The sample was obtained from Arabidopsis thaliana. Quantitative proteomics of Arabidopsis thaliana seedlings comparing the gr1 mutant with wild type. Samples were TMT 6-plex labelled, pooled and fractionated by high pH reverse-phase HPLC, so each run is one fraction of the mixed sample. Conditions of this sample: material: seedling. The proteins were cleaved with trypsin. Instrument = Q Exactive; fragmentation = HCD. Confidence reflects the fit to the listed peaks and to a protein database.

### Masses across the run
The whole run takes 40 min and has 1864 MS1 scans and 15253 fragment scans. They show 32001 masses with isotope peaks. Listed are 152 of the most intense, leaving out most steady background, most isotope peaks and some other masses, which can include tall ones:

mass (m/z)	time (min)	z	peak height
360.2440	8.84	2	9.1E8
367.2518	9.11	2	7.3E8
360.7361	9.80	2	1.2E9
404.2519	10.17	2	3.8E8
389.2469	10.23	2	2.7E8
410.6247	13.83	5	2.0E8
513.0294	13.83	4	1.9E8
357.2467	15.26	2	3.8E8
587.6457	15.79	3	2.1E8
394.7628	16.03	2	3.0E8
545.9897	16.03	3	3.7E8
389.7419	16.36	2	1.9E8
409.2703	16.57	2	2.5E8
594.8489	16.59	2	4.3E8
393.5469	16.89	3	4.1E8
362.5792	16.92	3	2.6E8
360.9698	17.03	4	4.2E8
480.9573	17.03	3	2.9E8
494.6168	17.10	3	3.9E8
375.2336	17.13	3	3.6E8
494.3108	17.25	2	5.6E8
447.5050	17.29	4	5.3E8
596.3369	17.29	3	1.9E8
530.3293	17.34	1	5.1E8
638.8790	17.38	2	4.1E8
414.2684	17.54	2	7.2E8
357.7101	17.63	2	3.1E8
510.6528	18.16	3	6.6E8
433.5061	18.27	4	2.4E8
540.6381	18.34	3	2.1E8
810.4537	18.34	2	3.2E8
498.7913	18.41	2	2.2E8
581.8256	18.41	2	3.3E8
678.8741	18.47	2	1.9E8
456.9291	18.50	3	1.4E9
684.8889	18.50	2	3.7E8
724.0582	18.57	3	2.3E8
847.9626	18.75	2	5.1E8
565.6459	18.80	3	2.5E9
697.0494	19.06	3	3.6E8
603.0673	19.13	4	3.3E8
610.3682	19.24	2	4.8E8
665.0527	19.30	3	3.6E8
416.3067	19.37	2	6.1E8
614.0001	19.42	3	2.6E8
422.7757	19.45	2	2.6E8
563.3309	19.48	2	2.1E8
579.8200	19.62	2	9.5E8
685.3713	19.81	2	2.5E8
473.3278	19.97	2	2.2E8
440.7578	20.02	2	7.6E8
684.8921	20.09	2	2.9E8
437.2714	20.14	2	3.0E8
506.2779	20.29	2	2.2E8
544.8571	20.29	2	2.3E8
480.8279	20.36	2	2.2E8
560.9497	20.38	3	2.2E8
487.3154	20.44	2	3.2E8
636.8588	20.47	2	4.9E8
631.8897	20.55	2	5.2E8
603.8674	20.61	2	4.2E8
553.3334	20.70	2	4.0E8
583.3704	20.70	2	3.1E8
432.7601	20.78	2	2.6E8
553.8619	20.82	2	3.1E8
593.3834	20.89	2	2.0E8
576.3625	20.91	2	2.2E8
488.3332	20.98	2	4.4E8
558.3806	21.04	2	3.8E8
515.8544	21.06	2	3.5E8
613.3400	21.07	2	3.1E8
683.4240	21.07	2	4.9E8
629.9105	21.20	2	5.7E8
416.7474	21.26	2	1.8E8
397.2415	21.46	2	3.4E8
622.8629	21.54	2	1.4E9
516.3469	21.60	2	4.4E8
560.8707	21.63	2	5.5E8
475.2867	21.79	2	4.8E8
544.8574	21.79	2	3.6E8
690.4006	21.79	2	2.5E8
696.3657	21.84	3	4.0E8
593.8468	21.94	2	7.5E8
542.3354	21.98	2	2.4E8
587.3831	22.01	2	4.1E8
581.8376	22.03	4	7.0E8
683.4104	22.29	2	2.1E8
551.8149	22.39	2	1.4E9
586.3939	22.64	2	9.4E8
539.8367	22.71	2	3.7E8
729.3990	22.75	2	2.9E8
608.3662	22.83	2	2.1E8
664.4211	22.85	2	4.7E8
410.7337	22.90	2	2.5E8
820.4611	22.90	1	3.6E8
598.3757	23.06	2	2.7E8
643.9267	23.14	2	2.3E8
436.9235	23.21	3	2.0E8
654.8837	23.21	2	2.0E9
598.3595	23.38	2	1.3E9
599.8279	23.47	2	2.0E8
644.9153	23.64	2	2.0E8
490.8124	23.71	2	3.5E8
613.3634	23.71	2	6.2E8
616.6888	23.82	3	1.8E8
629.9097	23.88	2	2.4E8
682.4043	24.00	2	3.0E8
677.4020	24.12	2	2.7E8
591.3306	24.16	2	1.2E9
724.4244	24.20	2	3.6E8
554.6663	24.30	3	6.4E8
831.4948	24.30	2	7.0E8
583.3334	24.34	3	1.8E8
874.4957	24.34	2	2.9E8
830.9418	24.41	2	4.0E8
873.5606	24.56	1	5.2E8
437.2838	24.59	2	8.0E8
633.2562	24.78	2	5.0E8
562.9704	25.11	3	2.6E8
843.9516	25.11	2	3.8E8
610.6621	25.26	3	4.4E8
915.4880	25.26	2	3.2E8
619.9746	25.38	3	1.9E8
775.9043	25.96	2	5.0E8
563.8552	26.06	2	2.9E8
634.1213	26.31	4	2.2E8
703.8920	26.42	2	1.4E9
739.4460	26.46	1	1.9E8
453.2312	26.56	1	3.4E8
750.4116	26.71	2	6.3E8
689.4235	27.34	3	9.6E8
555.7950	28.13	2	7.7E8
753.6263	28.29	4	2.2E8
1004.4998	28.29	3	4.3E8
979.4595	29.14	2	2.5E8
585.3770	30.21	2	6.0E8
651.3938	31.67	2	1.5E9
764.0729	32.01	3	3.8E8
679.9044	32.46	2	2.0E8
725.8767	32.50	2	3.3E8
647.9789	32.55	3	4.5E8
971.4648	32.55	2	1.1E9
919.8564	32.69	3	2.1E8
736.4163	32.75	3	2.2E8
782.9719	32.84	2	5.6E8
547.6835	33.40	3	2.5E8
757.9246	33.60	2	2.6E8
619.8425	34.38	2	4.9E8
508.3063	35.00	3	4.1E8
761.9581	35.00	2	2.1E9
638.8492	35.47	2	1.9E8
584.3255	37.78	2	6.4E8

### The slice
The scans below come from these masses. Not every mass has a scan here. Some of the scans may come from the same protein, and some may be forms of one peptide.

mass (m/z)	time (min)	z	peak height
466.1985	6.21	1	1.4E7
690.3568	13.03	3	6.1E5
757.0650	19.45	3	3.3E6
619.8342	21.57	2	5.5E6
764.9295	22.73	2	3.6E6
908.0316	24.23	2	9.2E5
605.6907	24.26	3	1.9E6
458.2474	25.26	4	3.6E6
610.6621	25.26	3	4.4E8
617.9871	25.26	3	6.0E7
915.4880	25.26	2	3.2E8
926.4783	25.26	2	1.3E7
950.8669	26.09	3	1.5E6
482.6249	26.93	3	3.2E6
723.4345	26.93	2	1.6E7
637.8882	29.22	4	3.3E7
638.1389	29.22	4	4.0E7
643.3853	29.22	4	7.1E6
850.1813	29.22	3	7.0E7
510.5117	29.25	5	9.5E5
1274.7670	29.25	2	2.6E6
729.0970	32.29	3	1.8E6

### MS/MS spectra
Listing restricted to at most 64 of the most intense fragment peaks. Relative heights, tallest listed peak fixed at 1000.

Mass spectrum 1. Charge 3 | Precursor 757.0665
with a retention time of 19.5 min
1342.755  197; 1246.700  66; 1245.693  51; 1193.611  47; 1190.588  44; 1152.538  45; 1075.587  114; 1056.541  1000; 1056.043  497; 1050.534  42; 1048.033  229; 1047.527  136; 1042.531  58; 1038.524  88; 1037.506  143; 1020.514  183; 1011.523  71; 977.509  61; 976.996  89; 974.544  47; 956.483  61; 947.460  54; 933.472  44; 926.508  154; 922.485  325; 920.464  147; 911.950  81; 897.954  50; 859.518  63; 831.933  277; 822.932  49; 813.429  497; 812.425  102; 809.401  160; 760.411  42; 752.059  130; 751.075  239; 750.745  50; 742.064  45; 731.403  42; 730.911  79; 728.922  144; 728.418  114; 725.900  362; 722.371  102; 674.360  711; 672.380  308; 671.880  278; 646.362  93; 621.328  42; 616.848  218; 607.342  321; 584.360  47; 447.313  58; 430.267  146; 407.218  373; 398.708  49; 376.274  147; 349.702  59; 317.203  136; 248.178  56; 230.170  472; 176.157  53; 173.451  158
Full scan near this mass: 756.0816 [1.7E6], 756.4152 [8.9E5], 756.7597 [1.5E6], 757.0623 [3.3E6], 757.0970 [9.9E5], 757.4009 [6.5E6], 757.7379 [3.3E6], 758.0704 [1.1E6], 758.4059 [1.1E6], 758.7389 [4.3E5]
Suggested sequence: (tmt)-SLSENK(tmt)DDLSDC(cam)AK(tmt)
Confidence: very high, 99%
From: Prolyl 4-hydroxylase 2 (P4H2, F4JAU3)
Annotated peaks:
* 376.274 = y1
* 447.313 = y2
* 607.342 = y3
* 722.371 = y4
* 809.401 = y5
* 922.485 = y6
* 1037.506 = y7
* 1152.538 = y8
* 812.425 = y10++
* 920.464 = y12++
* 976.996 = y13++
* 317.203 = b1
* 646.362 = b4
* 760.411 = b5
* 616.848 = b7++
* 674.360 = b8++
* 730.911 = b9++
* 831.933 = b11++
* 911.950 = b12++
* 947.460 = b13++
* 822.932 = b11-H2O++
* 751.075 = precursor-H2O+++
* 230.170 = cleaved tag

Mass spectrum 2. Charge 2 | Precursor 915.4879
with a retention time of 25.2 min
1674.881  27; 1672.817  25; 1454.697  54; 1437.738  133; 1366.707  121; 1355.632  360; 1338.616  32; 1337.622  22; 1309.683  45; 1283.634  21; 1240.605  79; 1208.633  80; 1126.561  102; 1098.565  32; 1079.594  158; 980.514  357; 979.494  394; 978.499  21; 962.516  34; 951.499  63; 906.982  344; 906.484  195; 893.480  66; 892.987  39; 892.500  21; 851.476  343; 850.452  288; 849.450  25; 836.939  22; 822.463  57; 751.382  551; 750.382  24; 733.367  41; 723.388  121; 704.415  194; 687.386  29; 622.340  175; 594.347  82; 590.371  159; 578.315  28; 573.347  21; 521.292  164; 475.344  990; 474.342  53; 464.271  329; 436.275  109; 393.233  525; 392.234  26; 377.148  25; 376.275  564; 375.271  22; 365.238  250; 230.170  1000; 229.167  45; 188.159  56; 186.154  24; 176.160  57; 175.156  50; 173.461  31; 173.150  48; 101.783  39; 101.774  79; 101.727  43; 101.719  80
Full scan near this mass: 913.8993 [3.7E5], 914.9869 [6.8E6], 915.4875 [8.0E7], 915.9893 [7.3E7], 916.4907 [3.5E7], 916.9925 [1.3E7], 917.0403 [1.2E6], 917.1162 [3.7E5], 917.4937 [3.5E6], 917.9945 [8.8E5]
Suggested sequence: (tmt)-YAGTEVEFNDVK(tmt)
Confidence: very high, 99%
From: 20 kDa chaperonin, chloroplastic (CPN20, O65282)
Annotated peaks:
* 376.275 = y1
* 475.344 = y2
* 590.371 = y3
* 704.415 = y4
* 851.476 = y5
* 1079.594 = y7
* 1208.633 = y8
* 1309.683 = y9
* 1366.707 = y10
* 1437.738 = y11
* 393.233 = b1
* 464.271 = b2
* 521.292 = b3
* 622.340 = b4
* 751.382 = b5
* 850.452 = b6
* 979.494 = b7
* 1126.561 = b8
* 1240.605 = b9
* 1355.632 = b10
* 1454.697 = b11
* 573.347 = y3-NH3
* 687.386 = y4-NH3
* 962.516 = y6-H2O
* 733.367 = b5-H2O
* 1337.622 = b10-H2O
* 1338.616 = b10-NH3
* 365.238 = a1
* 436.275 = a2
* 594.347 = a4
* 723.388 = a5
* 951.499 = a7
* 1098.565 = a8
* 906.484 = precursor-H2O++
* 906.982 = precursor-NH3++
* 377.148 = internal FND
* 230.170 = cleaved tag

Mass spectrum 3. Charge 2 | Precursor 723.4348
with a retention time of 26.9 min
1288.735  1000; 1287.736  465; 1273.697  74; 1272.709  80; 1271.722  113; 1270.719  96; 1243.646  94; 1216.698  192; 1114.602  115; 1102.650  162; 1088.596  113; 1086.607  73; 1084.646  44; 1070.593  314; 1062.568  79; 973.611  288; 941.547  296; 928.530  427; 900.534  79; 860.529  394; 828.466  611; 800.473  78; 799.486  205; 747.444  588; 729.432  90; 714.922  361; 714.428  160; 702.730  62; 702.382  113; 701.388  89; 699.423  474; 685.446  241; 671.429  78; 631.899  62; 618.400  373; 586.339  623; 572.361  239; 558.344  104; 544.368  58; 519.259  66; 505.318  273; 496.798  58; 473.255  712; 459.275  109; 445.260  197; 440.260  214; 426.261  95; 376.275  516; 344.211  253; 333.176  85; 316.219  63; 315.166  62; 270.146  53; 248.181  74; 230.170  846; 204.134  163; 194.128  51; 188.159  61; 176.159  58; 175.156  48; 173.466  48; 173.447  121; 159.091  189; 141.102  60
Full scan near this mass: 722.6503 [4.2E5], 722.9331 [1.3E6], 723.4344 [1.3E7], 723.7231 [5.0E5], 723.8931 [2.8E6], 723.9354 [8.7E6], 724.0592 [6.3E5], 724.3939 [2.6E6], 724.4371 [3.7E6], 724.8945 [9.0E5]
Suggested sequence: (tmt)-NELIELEK(tmt)
Confidence: very high, 99%
From: hypothetical protein (AT9943_LOCUS18461, A0A7G2F653)
Annotated peaks:
* 376.275 = y1
* 505.318 = y2
* 618.400 = y3
* 747.444 = y4
* 860.529 = y5
* 973.611 = y6
* 1102.650 = y7
* 344.211 = b1
* 473.255 = b2
* 586.339 = b3
* 699.423 = b4
* 828.466 = b5
* 941.547 = b6
* 1070.593 = b7
* 729.432 = y4-H2O
* 1084.646 = y7-H2O
* 316.219 = a1
* 445.260 = a2
* 558.344 = a3
* 671.429 = a4
* 800.473 = a5
* 714.428 = precursor-H2O++
* 714.922 = precursor-NH3++
* 230.170 = cleaved tag

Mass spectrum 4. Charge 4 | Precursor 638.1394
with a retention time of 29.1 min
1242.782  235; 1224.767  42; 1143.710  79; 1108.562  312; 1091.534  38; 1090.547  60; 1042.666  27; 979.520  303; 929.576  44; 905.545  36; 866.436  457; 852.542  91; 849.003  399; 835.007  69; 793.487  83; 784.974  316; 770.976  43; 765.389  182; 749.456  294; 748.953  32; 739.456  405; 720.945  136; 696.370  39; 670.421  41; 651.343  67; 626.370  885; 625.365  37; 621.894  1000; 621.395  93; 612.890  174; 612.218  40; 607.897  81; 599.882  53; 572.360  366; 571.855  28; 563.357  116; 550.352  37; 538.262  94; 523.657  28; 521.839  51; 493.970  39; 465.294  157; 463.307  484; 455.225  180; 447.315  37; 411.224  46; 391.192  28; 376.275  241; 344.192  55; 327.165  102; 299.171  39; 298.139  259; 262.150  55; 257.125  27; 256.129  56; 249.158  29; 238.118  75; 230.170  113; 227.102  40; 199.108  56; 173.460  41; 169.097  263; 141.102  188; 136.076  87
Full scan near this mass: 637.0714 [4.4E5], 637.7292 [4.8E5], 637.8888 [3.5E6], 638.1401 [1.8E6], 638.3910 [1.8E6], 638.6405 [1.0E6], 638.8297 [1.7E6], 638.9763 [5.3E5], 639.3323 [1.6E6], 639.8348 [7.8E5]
Suggested sequence: (tmt)-NK(tmt)IDITVPTGAQIIYSK(tmt) as its M+1 isotope
Confidence: very high, 99%
From: 20 kDa chaperonin, chloroplastic (CPN20, O65282)
Annotated peaks:
* 376.275 = y1
* 463.307 = y2
* 626.370 = y3
* 739.456 = y4
* 852.542 = y5
* 929.576 = b4
* 465.294 = b4++
* 1042.666 = b5
* 521.839 = b5++
* 1143.710 = b6
* 572.360 = b6++
* 1242.782 = b7
* 621.894 = b7++
* 670.421 = b8++
* 720.945 = b9++
* 749.456 = b10++
* 784.974 = b11++
* 849.003 = b12++
* 905.545 = b13++
* 563.357 = b6-H2O++
* 1224.767 = b7-H2O
* 612.890 = b7-H2O++
* 199.108 = internal PT
* 238.118 = internal PTG-H2O
* 256.129 = internal PTG
* 257.125 = internal GAQ
* 327.165 = internal PTGA
* 455.225 = internal PTGAQ
* 136.076 = imm(Y)
* 230.170 = cleaved tag

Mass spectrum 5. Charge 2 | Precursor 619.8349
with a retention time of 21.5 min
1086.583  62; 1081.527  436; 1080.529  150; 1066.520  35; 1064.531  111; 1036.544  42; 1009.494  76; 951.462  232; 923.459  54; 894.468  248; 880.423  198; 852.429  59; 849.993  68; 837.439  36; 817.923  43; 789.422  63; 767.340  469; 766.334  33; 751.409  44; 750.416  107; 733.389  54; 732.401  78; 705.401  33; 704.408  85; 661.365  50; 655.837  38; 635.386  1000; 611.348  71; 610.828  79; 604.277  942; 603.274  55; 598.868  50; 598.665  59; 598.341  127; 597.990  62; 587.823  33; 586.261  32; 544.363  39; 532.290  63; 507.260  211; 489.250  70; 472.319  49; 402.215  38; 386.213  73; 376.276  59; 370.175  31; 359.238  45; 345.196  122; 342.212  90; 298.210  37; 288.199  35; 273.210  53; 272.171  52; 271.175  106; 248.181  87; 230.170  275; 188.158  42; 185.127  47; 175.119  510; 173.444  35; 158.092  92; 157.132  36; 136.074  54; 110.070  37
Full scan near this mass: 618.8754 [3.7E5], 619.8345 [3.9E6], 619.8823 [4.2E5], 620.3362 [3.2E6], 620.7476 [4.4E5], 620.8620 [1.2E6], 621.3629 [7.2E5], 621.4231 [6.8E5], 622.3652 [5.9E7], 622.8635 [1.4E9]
Suggested sequence: (tmt)-DGSN(deam)YIALR
Confidence: very high, 99%
From: 20 kDa chaperonin, chloroplastic (CPN20, O65282)
Annotated peaks:
* 175.119 = y1
* 288.199 = y2
* 359.238 = y3
* 472.319 = y4
* 635.386 = y5
* 750.416 = y6
* 837.439 = y7
* 894.468 = y8
* 345.196 = b1
* 402.215 = b2
* 489.250 = b3
* 604.277 = b4
* 767.340 = b5
* 880.423 = b6
* 951.462 = b7
* 1064.531 = b8
* 158.092 = y1-NH3
* 271.175 = y2-NH3
* 342.212 = y3-NH3
* 733.389 = y6-NH3
* 586.261 = b4-H2O
* 852.429 = a6
* 923.459 = a7
* 1036.544 = a8
* 610.828 = precursor-H2O++
* 157.132 = internal IA-CO
* 185.127 = internal IA
* 298.210 = internal IAL
* 136.074 = imm(Y)
* 230.170 = cleaved tag

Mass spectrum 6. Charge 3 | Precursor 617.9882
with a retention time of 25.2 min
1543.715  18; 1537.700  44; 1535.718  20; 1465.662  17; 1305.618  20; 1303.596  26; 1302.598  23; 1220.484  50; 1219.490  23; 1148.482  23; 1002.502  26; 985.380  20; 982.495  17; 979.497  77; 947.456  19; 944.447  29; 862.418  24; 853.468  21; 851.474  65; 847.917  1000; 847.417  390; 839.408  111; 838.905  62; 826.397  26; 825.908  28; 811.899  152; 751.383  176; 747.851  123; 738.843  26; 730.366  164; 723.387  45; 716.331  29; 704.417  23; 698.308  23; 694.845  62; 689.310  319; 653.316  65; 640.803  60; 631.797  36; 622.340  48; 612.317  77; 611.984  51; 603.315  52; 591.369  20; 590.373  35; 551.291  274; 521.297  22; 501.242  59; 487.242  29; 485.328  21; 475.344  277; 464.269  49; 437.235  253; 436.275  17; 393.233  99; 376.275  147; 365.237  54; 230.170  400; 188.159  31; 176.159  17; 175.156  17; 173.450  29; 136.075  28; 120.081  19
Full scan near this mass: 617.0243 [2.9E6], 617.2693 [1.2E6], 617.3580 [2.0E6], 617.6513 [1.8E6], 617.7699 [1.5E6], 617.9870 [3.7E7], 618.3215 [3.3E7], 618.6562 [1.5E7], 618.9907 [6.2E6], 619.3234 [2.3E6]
Compared with scan 2, the neutral mass is about 21.98 Da heavier. Recurring here: that scan's b3, b4, b5, y1, y2, y3, y4 and y5.
Suggested sequence: (tmt)-YAGTEVEFNDVK(tmt), carrying a sodium ion in place of a proton (+21.982 Da) at an undetermined site
Confidence: high, 90%
From: 20 kDa chaperonin, chloroplastic (CPN20, O65282)
Annotated peaks:
* 376.275 = y1
* 475.344 = y2
* 590.373 = y3
* 704.417 = y4
* 851.474 = y5
* 1002.502 = y6
* 551.291 = y7++
* 694.845 = y10++
* 730.366 = y11++
* 393.233 = b1
* 464.269 = b2
* 521.297 = b3
* 622.340 = b4
* 751.383 = b5
* 365.237 = a1
* 436.275 = a2
* 723.387 = a5
* 611.984 = precursor-H2O+++
* 612.317 = precursor-NH3+++
* 120.081 = imm(F)
* 136.075 = imm(Y)
* 230.170 = cleaved tag

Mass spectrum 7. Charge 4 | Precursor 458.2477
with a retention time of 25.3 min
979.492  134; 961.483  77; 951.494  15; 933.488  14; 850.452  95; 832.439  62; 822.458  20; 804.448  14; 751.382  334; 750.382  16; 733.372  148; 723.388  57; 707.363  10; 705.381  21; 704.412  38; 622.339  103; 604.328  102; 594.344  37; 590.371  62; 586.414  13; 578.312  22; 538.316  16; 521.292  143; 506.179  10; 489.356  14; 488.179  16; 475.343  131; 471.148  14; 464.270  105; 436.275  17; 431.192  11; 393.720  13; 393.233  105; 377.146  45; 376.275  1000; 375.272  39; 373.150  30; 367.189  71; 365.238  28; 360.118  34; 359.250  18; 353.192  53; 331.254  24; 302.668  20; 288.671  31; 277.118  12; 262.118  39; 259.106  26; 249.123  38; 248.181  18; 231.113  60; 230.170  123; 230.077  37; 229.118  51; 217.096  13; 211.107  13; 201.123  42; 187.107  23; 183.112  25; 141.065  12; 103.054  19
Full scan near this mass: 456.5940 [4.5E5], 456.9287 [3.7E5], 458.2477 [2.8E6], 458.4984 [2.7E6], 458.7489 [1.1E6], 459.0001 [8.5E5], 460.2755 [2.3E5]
The same neutral mass as scan 2, at another charge and at about the same time. Recurring here: that scan's b4, b5, b6, b7, y1, y2, y3 and y4.
Suggested sequence: (tmt)-YAGTEVEFNDVK(tmt)
Confidence: very high, 99%
From: 20 kDa chaperonin, chloroplastic (CPN20, O65282)
Annotated peaks:
* 376.275 = y1
* 475.343 = y2
* 590.371 = y3
* 704.412 = y4
* 393.233 = b1
* 464.270 = b2
* 521.292 = b3
* 622.339 = b4
* 751.382 = b5
* 850.452 = b6
* 979.492 = b7
* 359.250 = y1-NH3
* 604.328 = b4-H2O
* 733.372 = b5-H2O
* 832.439 = b6-H2O
* 961.483 = b7-H2O
* 365.238 = a1
* 436.275 = a2
* 594.344 = a4
* 723.388 = a5
* 822.458 = a6
* 951.494 = a7
* 201.123 = internal EV-CO
* 211.107 = internal EV-H2O
* 229.118 = internal EV
* 230.077 = internal ND
* 249.123 = internal EF-CO
* 259.106 = internal EF-H2O
* 262.118 = internal FN
* 277.118 = internal EF
* 377.146 = internal FND
* 230.170 = cleaved tag

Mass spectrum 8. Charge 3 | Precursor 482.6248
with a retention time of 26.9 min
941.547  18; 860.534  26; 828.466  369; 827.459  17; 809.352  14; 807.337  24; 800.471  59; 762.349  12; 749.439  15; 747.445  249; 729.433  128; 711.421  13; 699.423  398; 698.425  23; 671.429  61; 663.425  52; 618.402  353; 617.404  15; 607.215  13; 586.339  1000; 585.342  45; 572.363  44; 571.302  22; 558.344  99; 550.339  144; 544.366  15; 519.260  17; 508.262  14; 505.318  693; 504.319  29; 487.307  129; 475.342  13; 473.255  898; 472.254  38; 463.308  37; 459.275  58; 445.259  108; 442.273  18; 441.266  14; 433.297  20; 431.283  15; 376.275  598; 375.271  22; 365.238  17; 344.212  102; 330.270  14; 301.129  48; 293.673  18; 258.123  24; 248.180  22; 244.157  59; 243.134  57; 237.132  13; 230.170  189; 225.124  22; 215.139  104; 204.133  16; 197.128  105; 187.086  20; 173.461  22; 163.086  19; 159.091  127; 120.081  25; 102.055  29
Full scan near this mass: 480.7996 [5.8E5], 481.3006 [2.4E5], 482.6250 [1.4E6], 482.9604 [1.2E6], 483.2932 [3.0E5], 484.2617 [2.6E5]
Same neutral mass as scan 3, in a different charge state and at about the same time. Shared peaks include that scan's b4, b5, b6, y1, y2, y3, y4 and y5.
Suggested sequence: (tmt)-NELIELEK(tmt)
Confidence: very high, 99%
From: hypothetical protein (AT9943_LOCUS18461, A0A7G2F653)
Annotated peaks:
* 376.275 = y1
* 505.318 = y2
* 618.402 = y3
* 747.445 = y4
* 860.534 = y5
* 487.307 = y6++
* 344.212 = b1
* 473.255 = b2
* 586.339 = b3
* 699.423 = b4
* 828.466 = b5
* 941.547 = b6
* 244.157 = y2-H2O++
* 729.433 = y4-H2O
* 445.259 = a2
* 558.344 = a3
* 671.429 = a4
* 800.471 = a5
* 215.139 = internal EL-CO
* 225.124 = internal EL-H2O
* 243.134 = internal EL
* 102.055 = imm(E)
* 230.170 = cleaved tag

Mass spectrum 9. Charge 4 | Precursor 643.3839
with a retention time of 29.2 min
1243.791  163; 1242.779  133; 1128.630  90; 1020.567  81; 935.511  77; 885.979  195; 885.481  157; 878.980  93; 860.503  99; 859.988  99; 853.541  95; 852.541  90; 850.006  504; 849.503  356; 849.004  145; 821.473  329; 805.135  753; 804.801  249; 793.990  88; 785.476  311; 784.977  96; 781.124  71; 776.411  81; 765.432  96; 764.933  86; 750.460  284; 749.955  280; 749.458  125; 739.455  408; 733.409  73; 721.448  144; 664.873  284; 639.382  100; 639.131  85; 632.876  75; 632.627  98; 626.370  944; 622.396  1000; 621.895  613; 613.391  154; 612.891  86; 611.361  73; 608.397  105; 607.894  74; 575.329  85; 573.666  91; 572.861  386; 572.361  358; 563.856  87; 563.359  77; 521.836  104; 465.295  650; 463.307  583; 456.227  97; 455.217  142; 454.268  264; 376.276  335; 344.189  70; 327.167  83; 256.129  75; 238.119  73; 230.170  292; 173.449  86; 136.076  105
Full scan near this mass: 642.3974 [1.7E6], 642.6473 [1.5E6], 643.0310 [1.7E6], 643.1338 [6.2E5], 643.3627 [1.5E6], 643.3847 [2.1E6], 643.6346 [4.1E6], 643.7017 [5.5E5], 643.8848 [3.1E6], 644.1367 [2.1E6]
Suggested sequence: no peptide assigned

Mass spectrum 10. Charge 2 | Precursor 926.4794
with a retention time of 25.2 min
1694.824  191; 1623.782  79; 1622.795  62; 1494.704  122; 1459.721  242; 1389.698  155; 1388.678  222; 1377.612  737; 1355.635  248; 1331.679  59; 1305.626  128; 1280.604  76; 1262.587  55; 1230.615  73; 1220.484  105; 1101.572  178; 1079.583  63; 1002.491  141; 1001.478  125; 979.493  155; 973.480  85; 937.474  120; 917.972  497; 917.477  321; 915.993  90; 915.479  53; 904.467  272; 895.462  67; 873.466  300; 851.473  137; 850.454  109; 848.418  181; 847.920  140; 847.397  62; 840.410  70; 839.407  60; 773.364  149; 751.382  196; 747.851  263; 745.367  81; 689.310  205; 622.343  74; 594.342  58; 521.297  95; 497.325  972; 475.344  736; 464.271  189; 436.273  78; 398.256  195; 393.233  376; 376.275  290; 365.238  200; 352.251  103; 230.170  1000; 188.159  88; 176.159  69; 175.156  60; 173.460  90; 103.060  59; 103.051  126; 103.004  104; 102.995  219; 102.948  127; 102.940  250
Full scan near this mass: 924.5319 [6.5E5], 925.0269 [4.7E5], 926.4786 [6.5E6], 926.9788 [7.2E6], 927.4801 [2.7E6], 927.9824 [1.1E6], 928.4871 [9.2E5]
Same neutral mass as scan 6, at another charge and at about the same time. A modification may sit on another residue here, which would move the fragments between the two sites. Shared peaks include that scan's b1, b2, b3, b4, b5, y1, y2 and y6.
Suggested sequence: (tmt)-YAGTEVEFNDVK(tmt) with a sodium ion in place of a proton (+21.982 Da); the site is not settled
Confidence: high, 90%
From: 20 kDa chaperonin, chloroplastic (CPN20, O65282)
Annotated peaks:
* 376.275 = y1
* 475.344 = y2
* 873.466 = y5
* 1002.491 = y6
* 1101.572 = y7
* 1230.615 = y8
* 1331.679 = y9
* 1388.678 = y10
* 1459.721 = y11
* 393.233 = b1
* 464.271 = b2
* 521.297 = b3
* 622.343 = b4
* 751.382 = b5
* 850.454 = b6
* 979.493 = b7
* 1377.612 = b10
* 594.342 = y3-H2O
* 365.238 = a1
* 436.273 = a2
* 917.477 = precursor-H2O++
* 917.972 = precursor-NH3++
* 230.170 = cleaved tag

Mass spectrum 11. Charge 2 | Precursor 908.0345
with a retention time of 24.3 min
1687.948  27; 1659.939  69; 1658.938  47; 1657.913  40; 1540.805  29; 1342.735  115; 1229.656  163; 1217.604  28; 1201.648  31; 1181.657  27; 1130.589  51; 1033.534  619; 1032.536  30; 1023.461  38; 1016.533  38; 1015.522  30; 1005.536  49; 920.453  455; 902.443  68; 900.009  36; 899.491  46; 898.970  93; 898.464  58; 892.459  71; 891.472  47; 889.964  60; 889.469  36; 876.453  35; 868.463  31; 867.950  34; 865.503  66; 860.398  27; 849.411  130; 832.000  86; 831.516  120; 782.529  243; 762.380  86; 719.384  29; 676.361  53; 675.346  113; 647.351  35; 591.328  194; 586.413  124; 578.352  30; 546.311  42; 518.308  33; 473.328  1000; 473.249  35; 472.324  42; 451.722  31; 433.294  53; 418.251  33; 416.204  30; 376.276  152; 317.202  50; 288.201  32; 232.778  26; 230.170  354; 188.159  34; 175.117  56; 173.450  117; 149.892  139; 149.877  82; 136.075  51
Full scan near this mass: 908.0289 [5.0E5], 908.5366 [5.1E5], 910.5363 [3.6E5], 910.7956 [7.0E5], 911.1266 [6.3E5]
Suggested sequence: (tmt)-STQESSALPVIPK(tmt)
Confidence: very high, 99%
From: Uncharacterized protein (AXX17_At3g44550, A0A178V8C7)
Annotated peaks:
* 376.276 = y1
* 473.328 = y2
* 586.413 = y3
* 782.529 = y5
* 317.202 = b1
* 418.251 = b2
* 546.311 = b3
* 675.346 = b4
* 762.380 = b5
* 849.411 = b6
* 920.453 = b7
* 1033.534 = b8
* 1130.589 = b9
* 1229.656 = b10
* 1342.735 = b11
* 902.443 = b7-H2O
* 1015.522 = b8-H2O
* 518.308 = a3
* 647.351 = a4
* 892.459 = a7
* 1005.536 = a8
* 230.170 = cleaved tag
* 1016.533 = b8-H2O 13C

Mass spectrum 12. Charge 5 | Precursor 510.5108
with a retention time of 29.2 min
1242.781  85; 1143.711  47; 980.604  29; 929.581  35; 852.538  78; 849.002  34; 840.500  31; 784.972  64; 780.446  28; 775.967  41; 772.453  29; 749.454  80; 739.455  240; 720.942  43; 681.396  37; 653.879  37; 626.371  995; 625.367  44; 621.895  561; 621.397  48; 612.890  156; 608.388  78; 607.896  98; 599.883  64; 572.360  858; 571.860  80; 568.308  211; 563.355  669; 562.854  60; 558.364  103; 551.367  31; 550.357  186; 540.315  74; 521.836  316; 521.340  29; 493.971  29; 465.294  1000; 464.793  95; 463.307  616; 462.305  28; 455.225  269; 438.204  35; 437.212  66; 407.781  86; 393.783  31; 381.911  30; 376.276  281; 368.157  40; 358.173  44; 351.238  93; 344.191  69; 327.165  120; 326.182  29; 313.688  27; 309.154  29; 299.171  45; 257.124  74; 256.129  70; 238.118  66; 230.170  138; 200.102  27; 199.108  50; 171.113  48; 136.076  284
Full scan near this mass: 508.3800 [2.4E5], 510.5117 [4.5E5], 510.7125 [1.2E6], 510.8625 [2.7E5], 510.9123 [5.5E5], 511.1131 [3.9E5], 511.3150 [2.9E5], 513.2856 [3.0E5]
Suggested sequence: (tmt)-NK(tmt)IDITVPTGAQIIYSK(tmt)
Confidence: very high, 99%
From: 20 kDa chaperonin, chloroplastic (CPN20, O65282)
Annotated peaks:
* 376.276 = y1
* 463.307 = y2
* 626.371 = y3
* 313.688 = y3++
* 739.455 = y4
* 852.538 = y5
* 980.604 = y6
* 653.879 = y10++
* 351.238 = b2++
* 407.781 = b3++
* 929.581 = b4
* 465.294 = b4++
* 521.836 = b5++
* 1143.711 = b6
* 572.360 = b6++
* 1242.781 = b7
* 621.895 = b7++
* 720.942 = b9++
* 749.454 = b10++
* 784.972 = b11++
* 849.002 = b12++
* 563.355 = b6-H2O++
* 612.890 = b7-H2O++
* 775.967 = b11-H2O++
* 171.113 = internal PT-CO
* 199.108 = internal PT
* 200.102 = internal AQ
* 238.118 = internal PTG-H2O
* 256.129 = internal PTG
* 257.124 = internal GAQ
* 327.165 = internal PTGA
* 358.173 = internal TGAQ
* 455.225 = internal PTGAQ
* 568.308 = internal PTGAQI
* 136.076 = imm(Y)
* 230.170 = cleaved tag

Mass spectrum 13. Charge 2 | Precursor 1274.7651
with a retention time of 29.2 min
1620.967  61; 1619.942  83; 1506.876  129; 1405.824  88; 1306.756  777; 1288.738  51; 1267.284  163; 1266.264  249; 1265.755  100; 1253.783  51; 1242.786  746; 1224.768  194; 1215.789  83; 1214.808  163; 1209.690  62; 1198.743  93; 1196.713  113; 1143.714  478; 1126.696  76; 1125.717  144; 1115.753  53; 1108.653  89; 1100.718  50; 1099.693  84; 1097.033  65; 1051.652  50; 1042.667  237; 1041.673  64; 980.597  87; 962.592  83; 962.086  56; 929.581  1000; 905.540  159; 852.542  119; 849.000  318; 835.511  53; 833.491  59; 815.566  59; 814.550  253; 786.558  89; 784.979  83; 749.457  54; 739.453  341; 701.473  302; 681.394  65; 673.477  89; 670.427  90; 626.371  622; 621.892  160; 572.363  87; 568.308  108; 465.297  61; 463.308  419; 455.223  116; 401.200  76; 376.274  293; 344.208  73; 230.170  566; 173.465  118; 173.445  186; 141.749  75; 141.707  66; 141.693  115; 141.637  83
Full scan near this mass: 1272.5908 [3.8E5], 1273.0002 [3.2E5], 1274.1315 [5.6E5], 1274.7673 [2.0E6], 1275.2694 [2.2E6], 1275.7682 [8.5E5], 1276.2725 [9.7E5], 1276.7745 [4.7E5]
Same neutral mass as scan 12, in a different charge state and at about the same time. Shared peaks include scan 12's b11++, b12++, y1, y2, y3, y4, y5 and y6.
Suggested sequence: (tmt)-NK(tmt)IDITVPTGAQIIYSK(tmt)
Confidence: very high, 99%
From: 20 kDa chaperonin, chloroplastic (CPN20, O65282)
Annotated peaks:
* 376.274 = y1
* 463.308 = y2
* 626.371 = y3
* 739.453 = y4
* 852.542 = y5
* 980.597 = y6
* 1051.652 = y7
* 1108.653 = y8
* 1209.690 = y9
* 1306.756 = y10
* 1405.824 = y11
* 1506.876 = y12
* 1619.942 = y13
* 344.208 = b1
* 701.473 = b2
* 814.550 = b3
* 929.581 = b4
* 1042.667 = b5
* 1143.714 = b6
* 1242.786 = b7
* 670.427 = b8++
* 749.457 = b10++
* 784.979 = b11++
* 849.000 = b12++
* 905.540 = b13++
* 962.086 = b14++
* 835.511 = y5-NH3
* 962.592 = y6-H2O
* 1288.738 = y10-H2O
* 1125.717 = b6-H2O
* 1126.696 = b6-NH3
* 1224.768 = b7-H2O
* 673.477 = a2
* 786.558 = a3
* 1265.755 = precursor-H2O++
* 1266.264 = precursor-NH3++
* 455.223 = internal PTGAQ
* 568.308 = internal PTGAQI
* 230.170 = cleaved tag

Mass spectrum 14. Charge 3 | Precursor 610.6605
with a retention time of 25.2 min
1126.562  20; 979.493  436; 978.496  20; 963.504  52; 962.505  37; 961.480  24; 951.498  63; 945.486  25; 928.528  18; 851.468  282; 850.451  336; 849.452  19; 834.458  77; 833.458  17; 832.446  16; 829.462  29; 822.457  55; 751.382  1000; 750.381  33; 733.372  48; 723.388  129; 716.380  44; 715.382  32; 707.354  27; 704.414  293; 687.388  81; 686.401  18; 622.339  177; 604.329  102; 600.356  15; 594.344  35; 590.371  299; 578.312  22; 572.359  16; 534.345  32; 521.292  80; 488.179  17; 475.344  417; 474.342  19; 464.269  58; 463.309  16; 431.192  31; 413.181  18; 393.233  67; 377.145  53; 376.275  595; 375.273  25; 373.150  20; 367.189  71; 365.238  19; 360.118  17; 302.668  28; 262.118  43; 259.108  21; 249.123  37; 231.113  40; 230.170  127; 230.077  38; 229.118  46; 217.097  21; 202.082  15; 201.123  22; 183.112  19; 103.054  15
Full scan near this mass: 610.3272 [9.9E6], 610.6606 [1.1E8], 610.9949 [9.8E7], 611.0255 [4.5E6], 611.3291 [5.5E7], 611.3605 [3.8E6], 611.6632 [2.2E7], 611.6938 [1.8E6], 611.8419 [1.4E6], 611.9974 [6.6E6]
The same neutral mass as scan 2, in a different charge state and at about the same time. Recurring here: that scan's b5, b6, b7, b8, y1, y2, y3 and y4.
Suggested sequence: (tmt)-YAGTEVEFNDVK(tmt)
Confidence: very high, 99%
From: 20 kDa chaperonin, chloroplastic (CPN20, O65282)
Annotated peaks:
* 376.275 = y1
* 475.344 = y2
* 590.371 = y3
* 704.414 = y4
* 393.233 = b1
* 464.269 = b2
* 521.292 = b3
* 622.339 = b4
* 751.382 = b5
* 850.451 = b6
* 979.493 = b7
* 1126.562 = b8
* 572.359 = y3-H2O
* 686.401 = y4-H2O
* 687.388 = y4-NH3
* 834.458 = y5-NH3
* 962.505 = y6-H2O
* 963.504 = y6-NH3
* 604.329 = b4-H2O
* 733.372 = b5-H2O
* 832.446 = b6-H2O
* 961.480 = b7-H2O
* 365.238 = a1
* 594.344 = a4
* 723.388 = a5
* 822.457 = a6
* 951.498 = a7
* 201.123 = internal EV-CO
* 202.082 = internal ND-CO
* 229.118 = internal EV
* 230.077 = internal ND
* 262.118 = internal FN
* 377.145 = internal FND
* 230.170 = cleaved tag

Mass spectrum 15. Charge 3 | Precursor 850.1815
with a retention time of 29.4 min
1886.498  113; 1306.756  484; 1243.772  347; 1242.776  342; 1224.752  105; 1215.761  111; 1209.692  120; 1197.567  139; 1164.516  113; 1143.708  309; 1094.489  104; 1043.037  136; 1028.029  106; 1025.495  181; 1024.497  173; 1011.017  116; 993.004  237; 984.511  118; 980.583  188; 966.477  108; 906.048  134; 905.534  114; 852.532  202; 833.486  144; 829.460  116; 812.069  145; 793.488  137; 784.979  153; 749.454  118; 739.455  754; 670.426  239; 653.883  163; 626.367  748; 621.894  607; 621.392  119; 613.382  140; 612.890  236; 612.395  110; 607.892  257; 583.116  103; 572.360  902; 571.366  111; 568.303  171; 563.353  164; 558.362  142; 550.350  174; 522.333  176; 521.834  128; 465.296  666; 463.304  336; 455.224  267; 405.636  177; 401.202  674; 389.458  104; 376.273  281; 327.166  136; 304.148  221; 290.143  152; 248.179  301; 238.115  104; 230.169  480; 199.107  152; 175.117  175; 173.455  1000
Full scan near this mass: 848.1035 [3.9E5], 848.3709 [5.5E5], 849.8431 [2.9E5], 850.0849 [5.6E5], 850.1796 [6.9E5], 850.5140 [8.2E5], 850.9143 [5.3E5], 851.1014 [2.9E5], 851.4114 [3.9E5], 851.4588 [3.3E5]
Same neutral mass as scan 12, in a different charge state and at about the same time. Shared peaks include scan 12's b11++, y1, y2, y3, y4, y5, y6 and y10++.
Suggested sequence: (tmt)-NK(tmt)IDITVPTGAQIIYSK(tmt)
Confidence: very high, 99%
From: 20 kDa chaperonin, chloroplastic (CPN20, O65282)
Annotated peaks:
* 376.273 = y1
* 463.304 = y2
* 626.367 = y3
* 739.455 = y4
* 852.532 = y5
* 980.583 = y6
* 1209.692 = y9
* 1306.756 = y10
* 653.883 = y10++
* 465.296 = b4++
* 521.834 = b5++
* 1143.708 = b6
* 572.360 = b6++
* 1242.776 = b7
* 621.894 = b7++
* 670.426 = b8++
* 749.454 = b10++
* 784.979 = b11++
* 905.534 = b13++
* 563.353 = b6-H2O++
* 1224.752 = b7-H2O
* 612.890 = b7-H2O++
* 613.382 = b7-NH3++
* 199.107 = internal PT
* 327.166 = internal PTGA
* 455.224 = internal PTGAQ
* 568.303 = internal PTGAQI
* 230.169 = cleaved tag
* 1243.772 = b7 13C

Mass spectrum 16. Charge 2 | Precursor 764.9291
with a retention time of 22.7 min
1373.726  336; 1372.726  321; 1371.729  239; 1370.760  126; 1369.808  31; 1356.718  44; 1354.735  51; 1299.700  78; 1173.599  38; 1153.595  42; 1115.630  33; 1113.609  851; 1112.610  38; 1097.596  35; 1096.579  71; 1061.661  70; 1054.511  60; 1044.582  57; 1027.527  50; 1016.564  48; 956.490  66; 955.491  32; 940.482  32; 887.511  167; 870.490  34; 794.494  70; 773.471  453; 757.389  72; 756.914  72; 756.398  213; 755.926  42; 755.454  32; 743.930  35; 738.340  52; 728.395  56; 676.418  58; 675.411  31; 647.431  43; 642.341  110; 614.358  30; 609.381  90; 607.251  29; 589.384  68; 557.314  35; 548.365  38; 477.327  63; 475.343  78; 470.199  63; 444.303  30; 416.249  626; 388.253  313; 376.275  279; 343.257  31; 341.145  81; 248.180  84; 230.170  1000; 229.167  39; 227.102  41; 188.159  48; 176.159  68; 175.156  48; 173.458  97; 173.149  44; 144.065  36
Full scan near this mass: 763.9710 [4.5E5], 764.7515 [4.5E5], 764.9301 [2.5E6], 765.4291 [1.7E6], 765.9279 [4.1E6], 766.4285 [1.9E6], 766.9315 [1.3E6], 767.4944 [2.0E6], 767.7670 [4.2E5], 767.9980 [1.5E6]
Suggested sequence: (tmt)-WPENPSNVK(tmt)
Confidence: very high, 99%
From: hypothetical protein (AT9943_LOCUS18461, A0A7G2F653)
Annotated peaks:
* 376.275 = y1
* 475.343 = y2
* 589.384 = y3
* 676.418 = y4
* 773.471 = y5
* 887.511 = y6
* 1016.564 = y7
* 1113.609 = y8
* 557.314 = y8++
* 416.249 = b1
* 642.341 = b3
* 756.398 = b4
* 940.482 = b6
* 1054.511 = b7
* 1153.595 = b8
* 755.454 = y5-H2O
* 870.490 = y6-NH3
* 1096.579 = y8-NH3
* 388.253 = a1
* 614.358 = a3
* 728.395 = a4
* 755.926 = precursor-H2O++
* 227.102 = internal PE
* 341.145 = internal PEN
* 230.170 = cleaved tag

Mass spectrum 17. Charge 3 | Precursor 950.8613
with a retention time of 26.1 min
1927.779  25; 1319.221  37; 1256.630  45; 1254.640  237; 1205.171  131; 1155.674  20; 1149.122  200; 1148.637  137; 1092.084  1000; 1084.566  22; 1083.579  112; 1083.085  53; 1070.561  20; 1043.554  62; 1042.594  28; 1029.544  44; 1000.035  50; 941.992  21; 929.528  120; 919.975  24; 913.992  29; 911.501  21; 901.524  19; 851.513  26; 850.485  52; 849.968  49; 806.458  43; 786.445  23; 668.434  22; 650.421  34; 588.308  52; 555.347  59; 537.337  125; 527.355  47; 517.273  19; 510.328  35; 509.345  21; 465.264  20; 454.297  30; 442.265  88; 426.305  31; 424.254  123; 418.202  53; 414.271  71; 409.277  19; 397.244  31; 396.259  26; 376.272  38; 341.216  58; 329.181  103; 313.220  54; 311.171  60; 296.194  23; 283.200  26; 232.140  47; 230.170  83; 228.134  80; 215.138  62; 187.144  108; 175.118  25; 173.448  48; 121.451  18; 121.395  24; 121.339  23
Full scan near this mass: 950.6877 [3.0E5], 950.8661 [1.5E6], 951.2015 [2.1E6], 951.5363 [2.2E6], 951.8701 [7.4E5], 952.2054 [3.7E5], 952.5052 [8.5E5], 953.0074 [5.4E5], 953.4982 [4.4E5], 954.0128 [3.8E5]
Suggested sequence: TLGGILLPSTAQSK(tmt)PQGGEVVAVGEGR
Confidence: high, 90%
From: 20 kDa chaperonin, chloroplastic (CPN20, O65282)
Annotated peaks:
* 175.118 = y1
* 232.140 = y2
* 418.202 = y4
* 517.273 = y5
* 588.308 = y6
* 786.445 = y8
* 1029.544 = y11
* 1254.640 = y13
* 806.458 = y14++
* 849.968 = y15++
* 913.992 = y16++
* 1000.035 = y18++
* 1043.554 = y19++
* 1092.084 = y20++
* 1148.637 = y21++
* 1205.171 = y22++
* 215.138 = b2
* 329.181 = b4
* 442.265 = b5
* 555.347 = b6
* 668.434 = b7
* 1083.085 = y20-H2O++
* 1083.579 = y20-NH3++
* 311.171 = b4-H2O
* 424.254 = b5-H2O
* 537.337 = b6-H2O
* 650.421 = b7-H2O
* 187.144 = a2
* 414.271 = a5
* 527.355 = a6
* 228.134 = internal LGG
* 341.216 = internal LGGI
* 230.170 = cleaved tag

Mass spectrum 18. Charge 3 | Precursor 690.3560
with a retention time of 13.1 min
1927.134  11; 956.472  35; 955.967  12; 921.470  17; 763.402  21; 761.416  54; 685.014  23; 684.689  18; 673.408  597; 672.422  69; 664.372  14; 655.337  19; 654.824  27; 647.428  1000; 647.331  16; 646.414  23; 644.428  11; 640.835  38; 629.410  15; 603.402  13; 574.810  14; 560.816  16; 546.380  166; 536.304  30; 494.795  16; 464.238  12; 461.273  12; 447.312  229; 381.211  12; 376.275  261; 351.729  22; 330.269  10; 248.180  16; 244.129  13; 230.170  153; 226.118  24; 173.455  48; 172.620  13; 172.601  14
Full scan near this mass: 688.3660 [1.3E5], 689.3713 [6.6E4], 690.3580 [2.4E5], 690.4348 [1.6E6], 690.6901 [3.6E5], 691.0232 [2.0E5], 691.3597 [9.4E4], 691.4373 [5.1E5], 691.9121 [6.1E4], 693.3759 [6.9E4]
Suggested sequence: (tmt)-K(tmt)DGTQC(cam)C(cam)PQC(cam)K(tmt)
Confidence: very high, 99%
From: Cellulose synthase A catalytic subunit 1 [UDP-forming] (CESA1, O48946)
Annotated peaks:
* 376.275 = y1
* 536.304 = y2
* 664.372 = y3
* 761.416 = y4
* 381.211 = y4++
* 351.729 = b2++
* 494.795 = b5++
* 574.810 = b6++
* 654.824 = b7++
* 647.331 = y3-NH3
* 684.689 = precursor-NH3+++
* 230.170 = cleaved tag

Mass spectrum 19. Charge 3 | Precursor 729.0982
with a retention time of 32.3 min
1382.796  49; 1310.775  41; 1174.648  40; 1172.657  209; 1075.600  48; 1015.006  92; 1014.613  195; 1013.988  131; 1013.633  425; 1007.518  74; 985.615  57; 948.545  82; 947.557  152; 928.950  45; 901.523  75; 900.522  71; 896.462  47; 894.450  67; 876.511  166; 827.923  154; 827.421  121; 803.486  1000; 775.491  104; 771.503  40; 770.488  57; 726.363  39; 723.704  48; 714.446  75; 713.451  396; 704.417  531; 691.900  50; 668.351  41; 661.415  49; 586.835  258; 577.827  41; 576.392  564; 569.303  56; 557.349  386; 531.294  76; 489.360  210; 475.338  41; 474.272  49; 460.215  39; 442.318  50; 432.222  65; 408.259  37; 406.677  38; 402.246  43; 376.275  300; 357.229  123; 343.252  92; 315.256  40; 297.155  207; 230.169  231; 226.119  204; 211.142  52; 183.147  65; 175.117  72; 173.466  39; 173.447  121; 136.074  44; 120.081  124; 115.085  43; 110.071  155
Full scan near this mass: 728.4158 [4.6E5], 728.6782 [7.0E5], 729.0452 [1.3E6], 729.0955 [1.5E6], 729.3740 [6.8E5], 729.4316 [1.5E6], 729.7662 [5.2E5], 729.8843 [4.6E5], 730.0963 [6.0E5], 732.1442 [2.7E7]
Suggested sequence: (tmt)-LVDFVPLPQAYHSIK(tmt)
Confidence: very high, 99%
From: a variant or close relative of hypothetical protein (AT9943_LOCUS18461, A0A7G2F653)
Annotated peaks:
* 376.275 = y1
* 489.360 = y2
* 576.392 = y3
* 713.451 = y4
* 357.229 = y4++
* 876.511 = y5
* 947.557 = y6
* 474.272 = y6++
* 1075.600 = y7
* 1172.657 = y8
* 586.835 = y8++
* 1382.796 = y10
* 691.900 = y10++
* 343.252 = b1
* 442.318 = b2
* 557.349 = b3
* 704.417 = b4
* 803.486 = b5
* 1013.633 = b7
* 577.827 = y8-H2O++
* 315.256 = a1
* 775.491 = a5
* 183.147 = internal PL-CO
* 211.142 = internal PL
* 226.119 = internal PQ
* 297.155 = internal PQA
* 460.215 = internal PQAY
* 110.071 = imm(H)
* 120.081 = imm(F)
* 136.074 = imm(Y)
* 230.169 = cleaved tag

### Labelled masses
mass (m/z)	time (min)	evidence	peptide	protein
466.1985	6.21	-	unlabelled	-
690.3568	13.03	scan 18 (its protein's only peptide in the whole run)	(tmt)-K(tmt)DGTQC(cam)C(cam)PQC(cam)K(tmt)	CESA1 (rests on one peptide)
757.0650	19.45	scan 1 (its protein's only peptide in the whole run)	(tmt)-SLSENK(tmt)DDLSDC(cam)AK(tmt)	P4H2 (rests on one peptide)
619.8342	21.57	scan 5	(tmt)-DGSN(deam)YIALR	CPN20
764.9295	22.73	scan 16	(tmt)-WPENPSNVK(tmt)	hypothetical protein (A0A7G2F653)
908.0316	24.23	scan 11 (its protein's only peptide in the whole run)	(tmt)-STQESSALPVIPK(tmt)	Uncharacterized protein (A0A178V8C7) (rests on one peptide)
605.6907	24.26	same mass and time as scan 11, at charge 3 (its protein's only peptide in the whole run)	(tmt)-STQESSALPVIPK(tmt)	Uncharacterized protein (A0A178V8C7) (rests on one peptide)
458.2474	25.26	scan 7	(tmt)-YAGTEVEFNDVK(tmt)	CPN20
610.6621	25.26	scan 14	(tmt)-YAGTEVEFNDVK(tmt)	CPN20
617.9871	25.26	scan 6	(tmt)-YAGTEVEFNDVK(tmt) plus a sodium ion in place of a proton (+21.982 Da), site not determined	CPN20
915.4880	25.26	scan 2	(tmt)-YAGTEVEFNDVK(tmt)	CPN20
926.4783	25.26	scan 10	(tmt)-YAGTEVEFNDVK(tmt) plus a sodium ion in place of a proton (+21.982 Da), site not determined	CPN20
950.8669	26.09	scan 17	TLGGILLPSTAQSK(tmt)PQGGEVVAVGEGR	CPN20
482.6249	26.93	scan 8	(tmt)-NELIELEK(tmt)	hypothetical protein (A0A7G2F653)
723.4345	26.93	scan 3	(tmt)-NELIELEK(tmt)	hypothetical protein (A0A7G2F653)
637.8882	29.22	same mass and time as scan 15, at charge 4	(tmt)-NK(tmt)IDITVPTGAQIIYSK(tmt)	CPN20
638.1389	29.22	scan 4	(tmt)-NK(tmt)IDITVPTGAQIIYSK(tmt) as its M+1 isotope	CPN20
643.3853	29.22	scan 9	unlabelled	-
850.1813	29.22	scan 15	(tmt)-NK(tmt)IDITVPTGAQIIYSK(tmt)	CPN20
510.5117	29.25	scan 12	(tmt)-NK(tmt)IDITVPTGAQIIYSK(tmt)	CPN20
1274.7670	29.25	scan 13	(tmt)-NK(tmt)IDITVPTGAQIIYSK(tmt)	CPN20
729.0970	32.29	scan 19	(tmt)-LVDFVPLPQAYHSIK(tmt)	a variant or close relative of hypothetical protein (A0A7G2F653)

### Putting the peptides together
- Scans 2, 4, 5, 6, 7, 10, 12, 13, 14, 15 and 17: 4 peptides of 20 kDa chaperonin, chloroplastic (CPN20, O65282). These scans cover residues 80-106, 111-139 and 236-244 of its 253 residues.
- Scans 3, 8, 16 and 19: 3 peptides of hypothetical protein (AT9943_LOCUS18461, A0A7G2F653) or of its close relatives.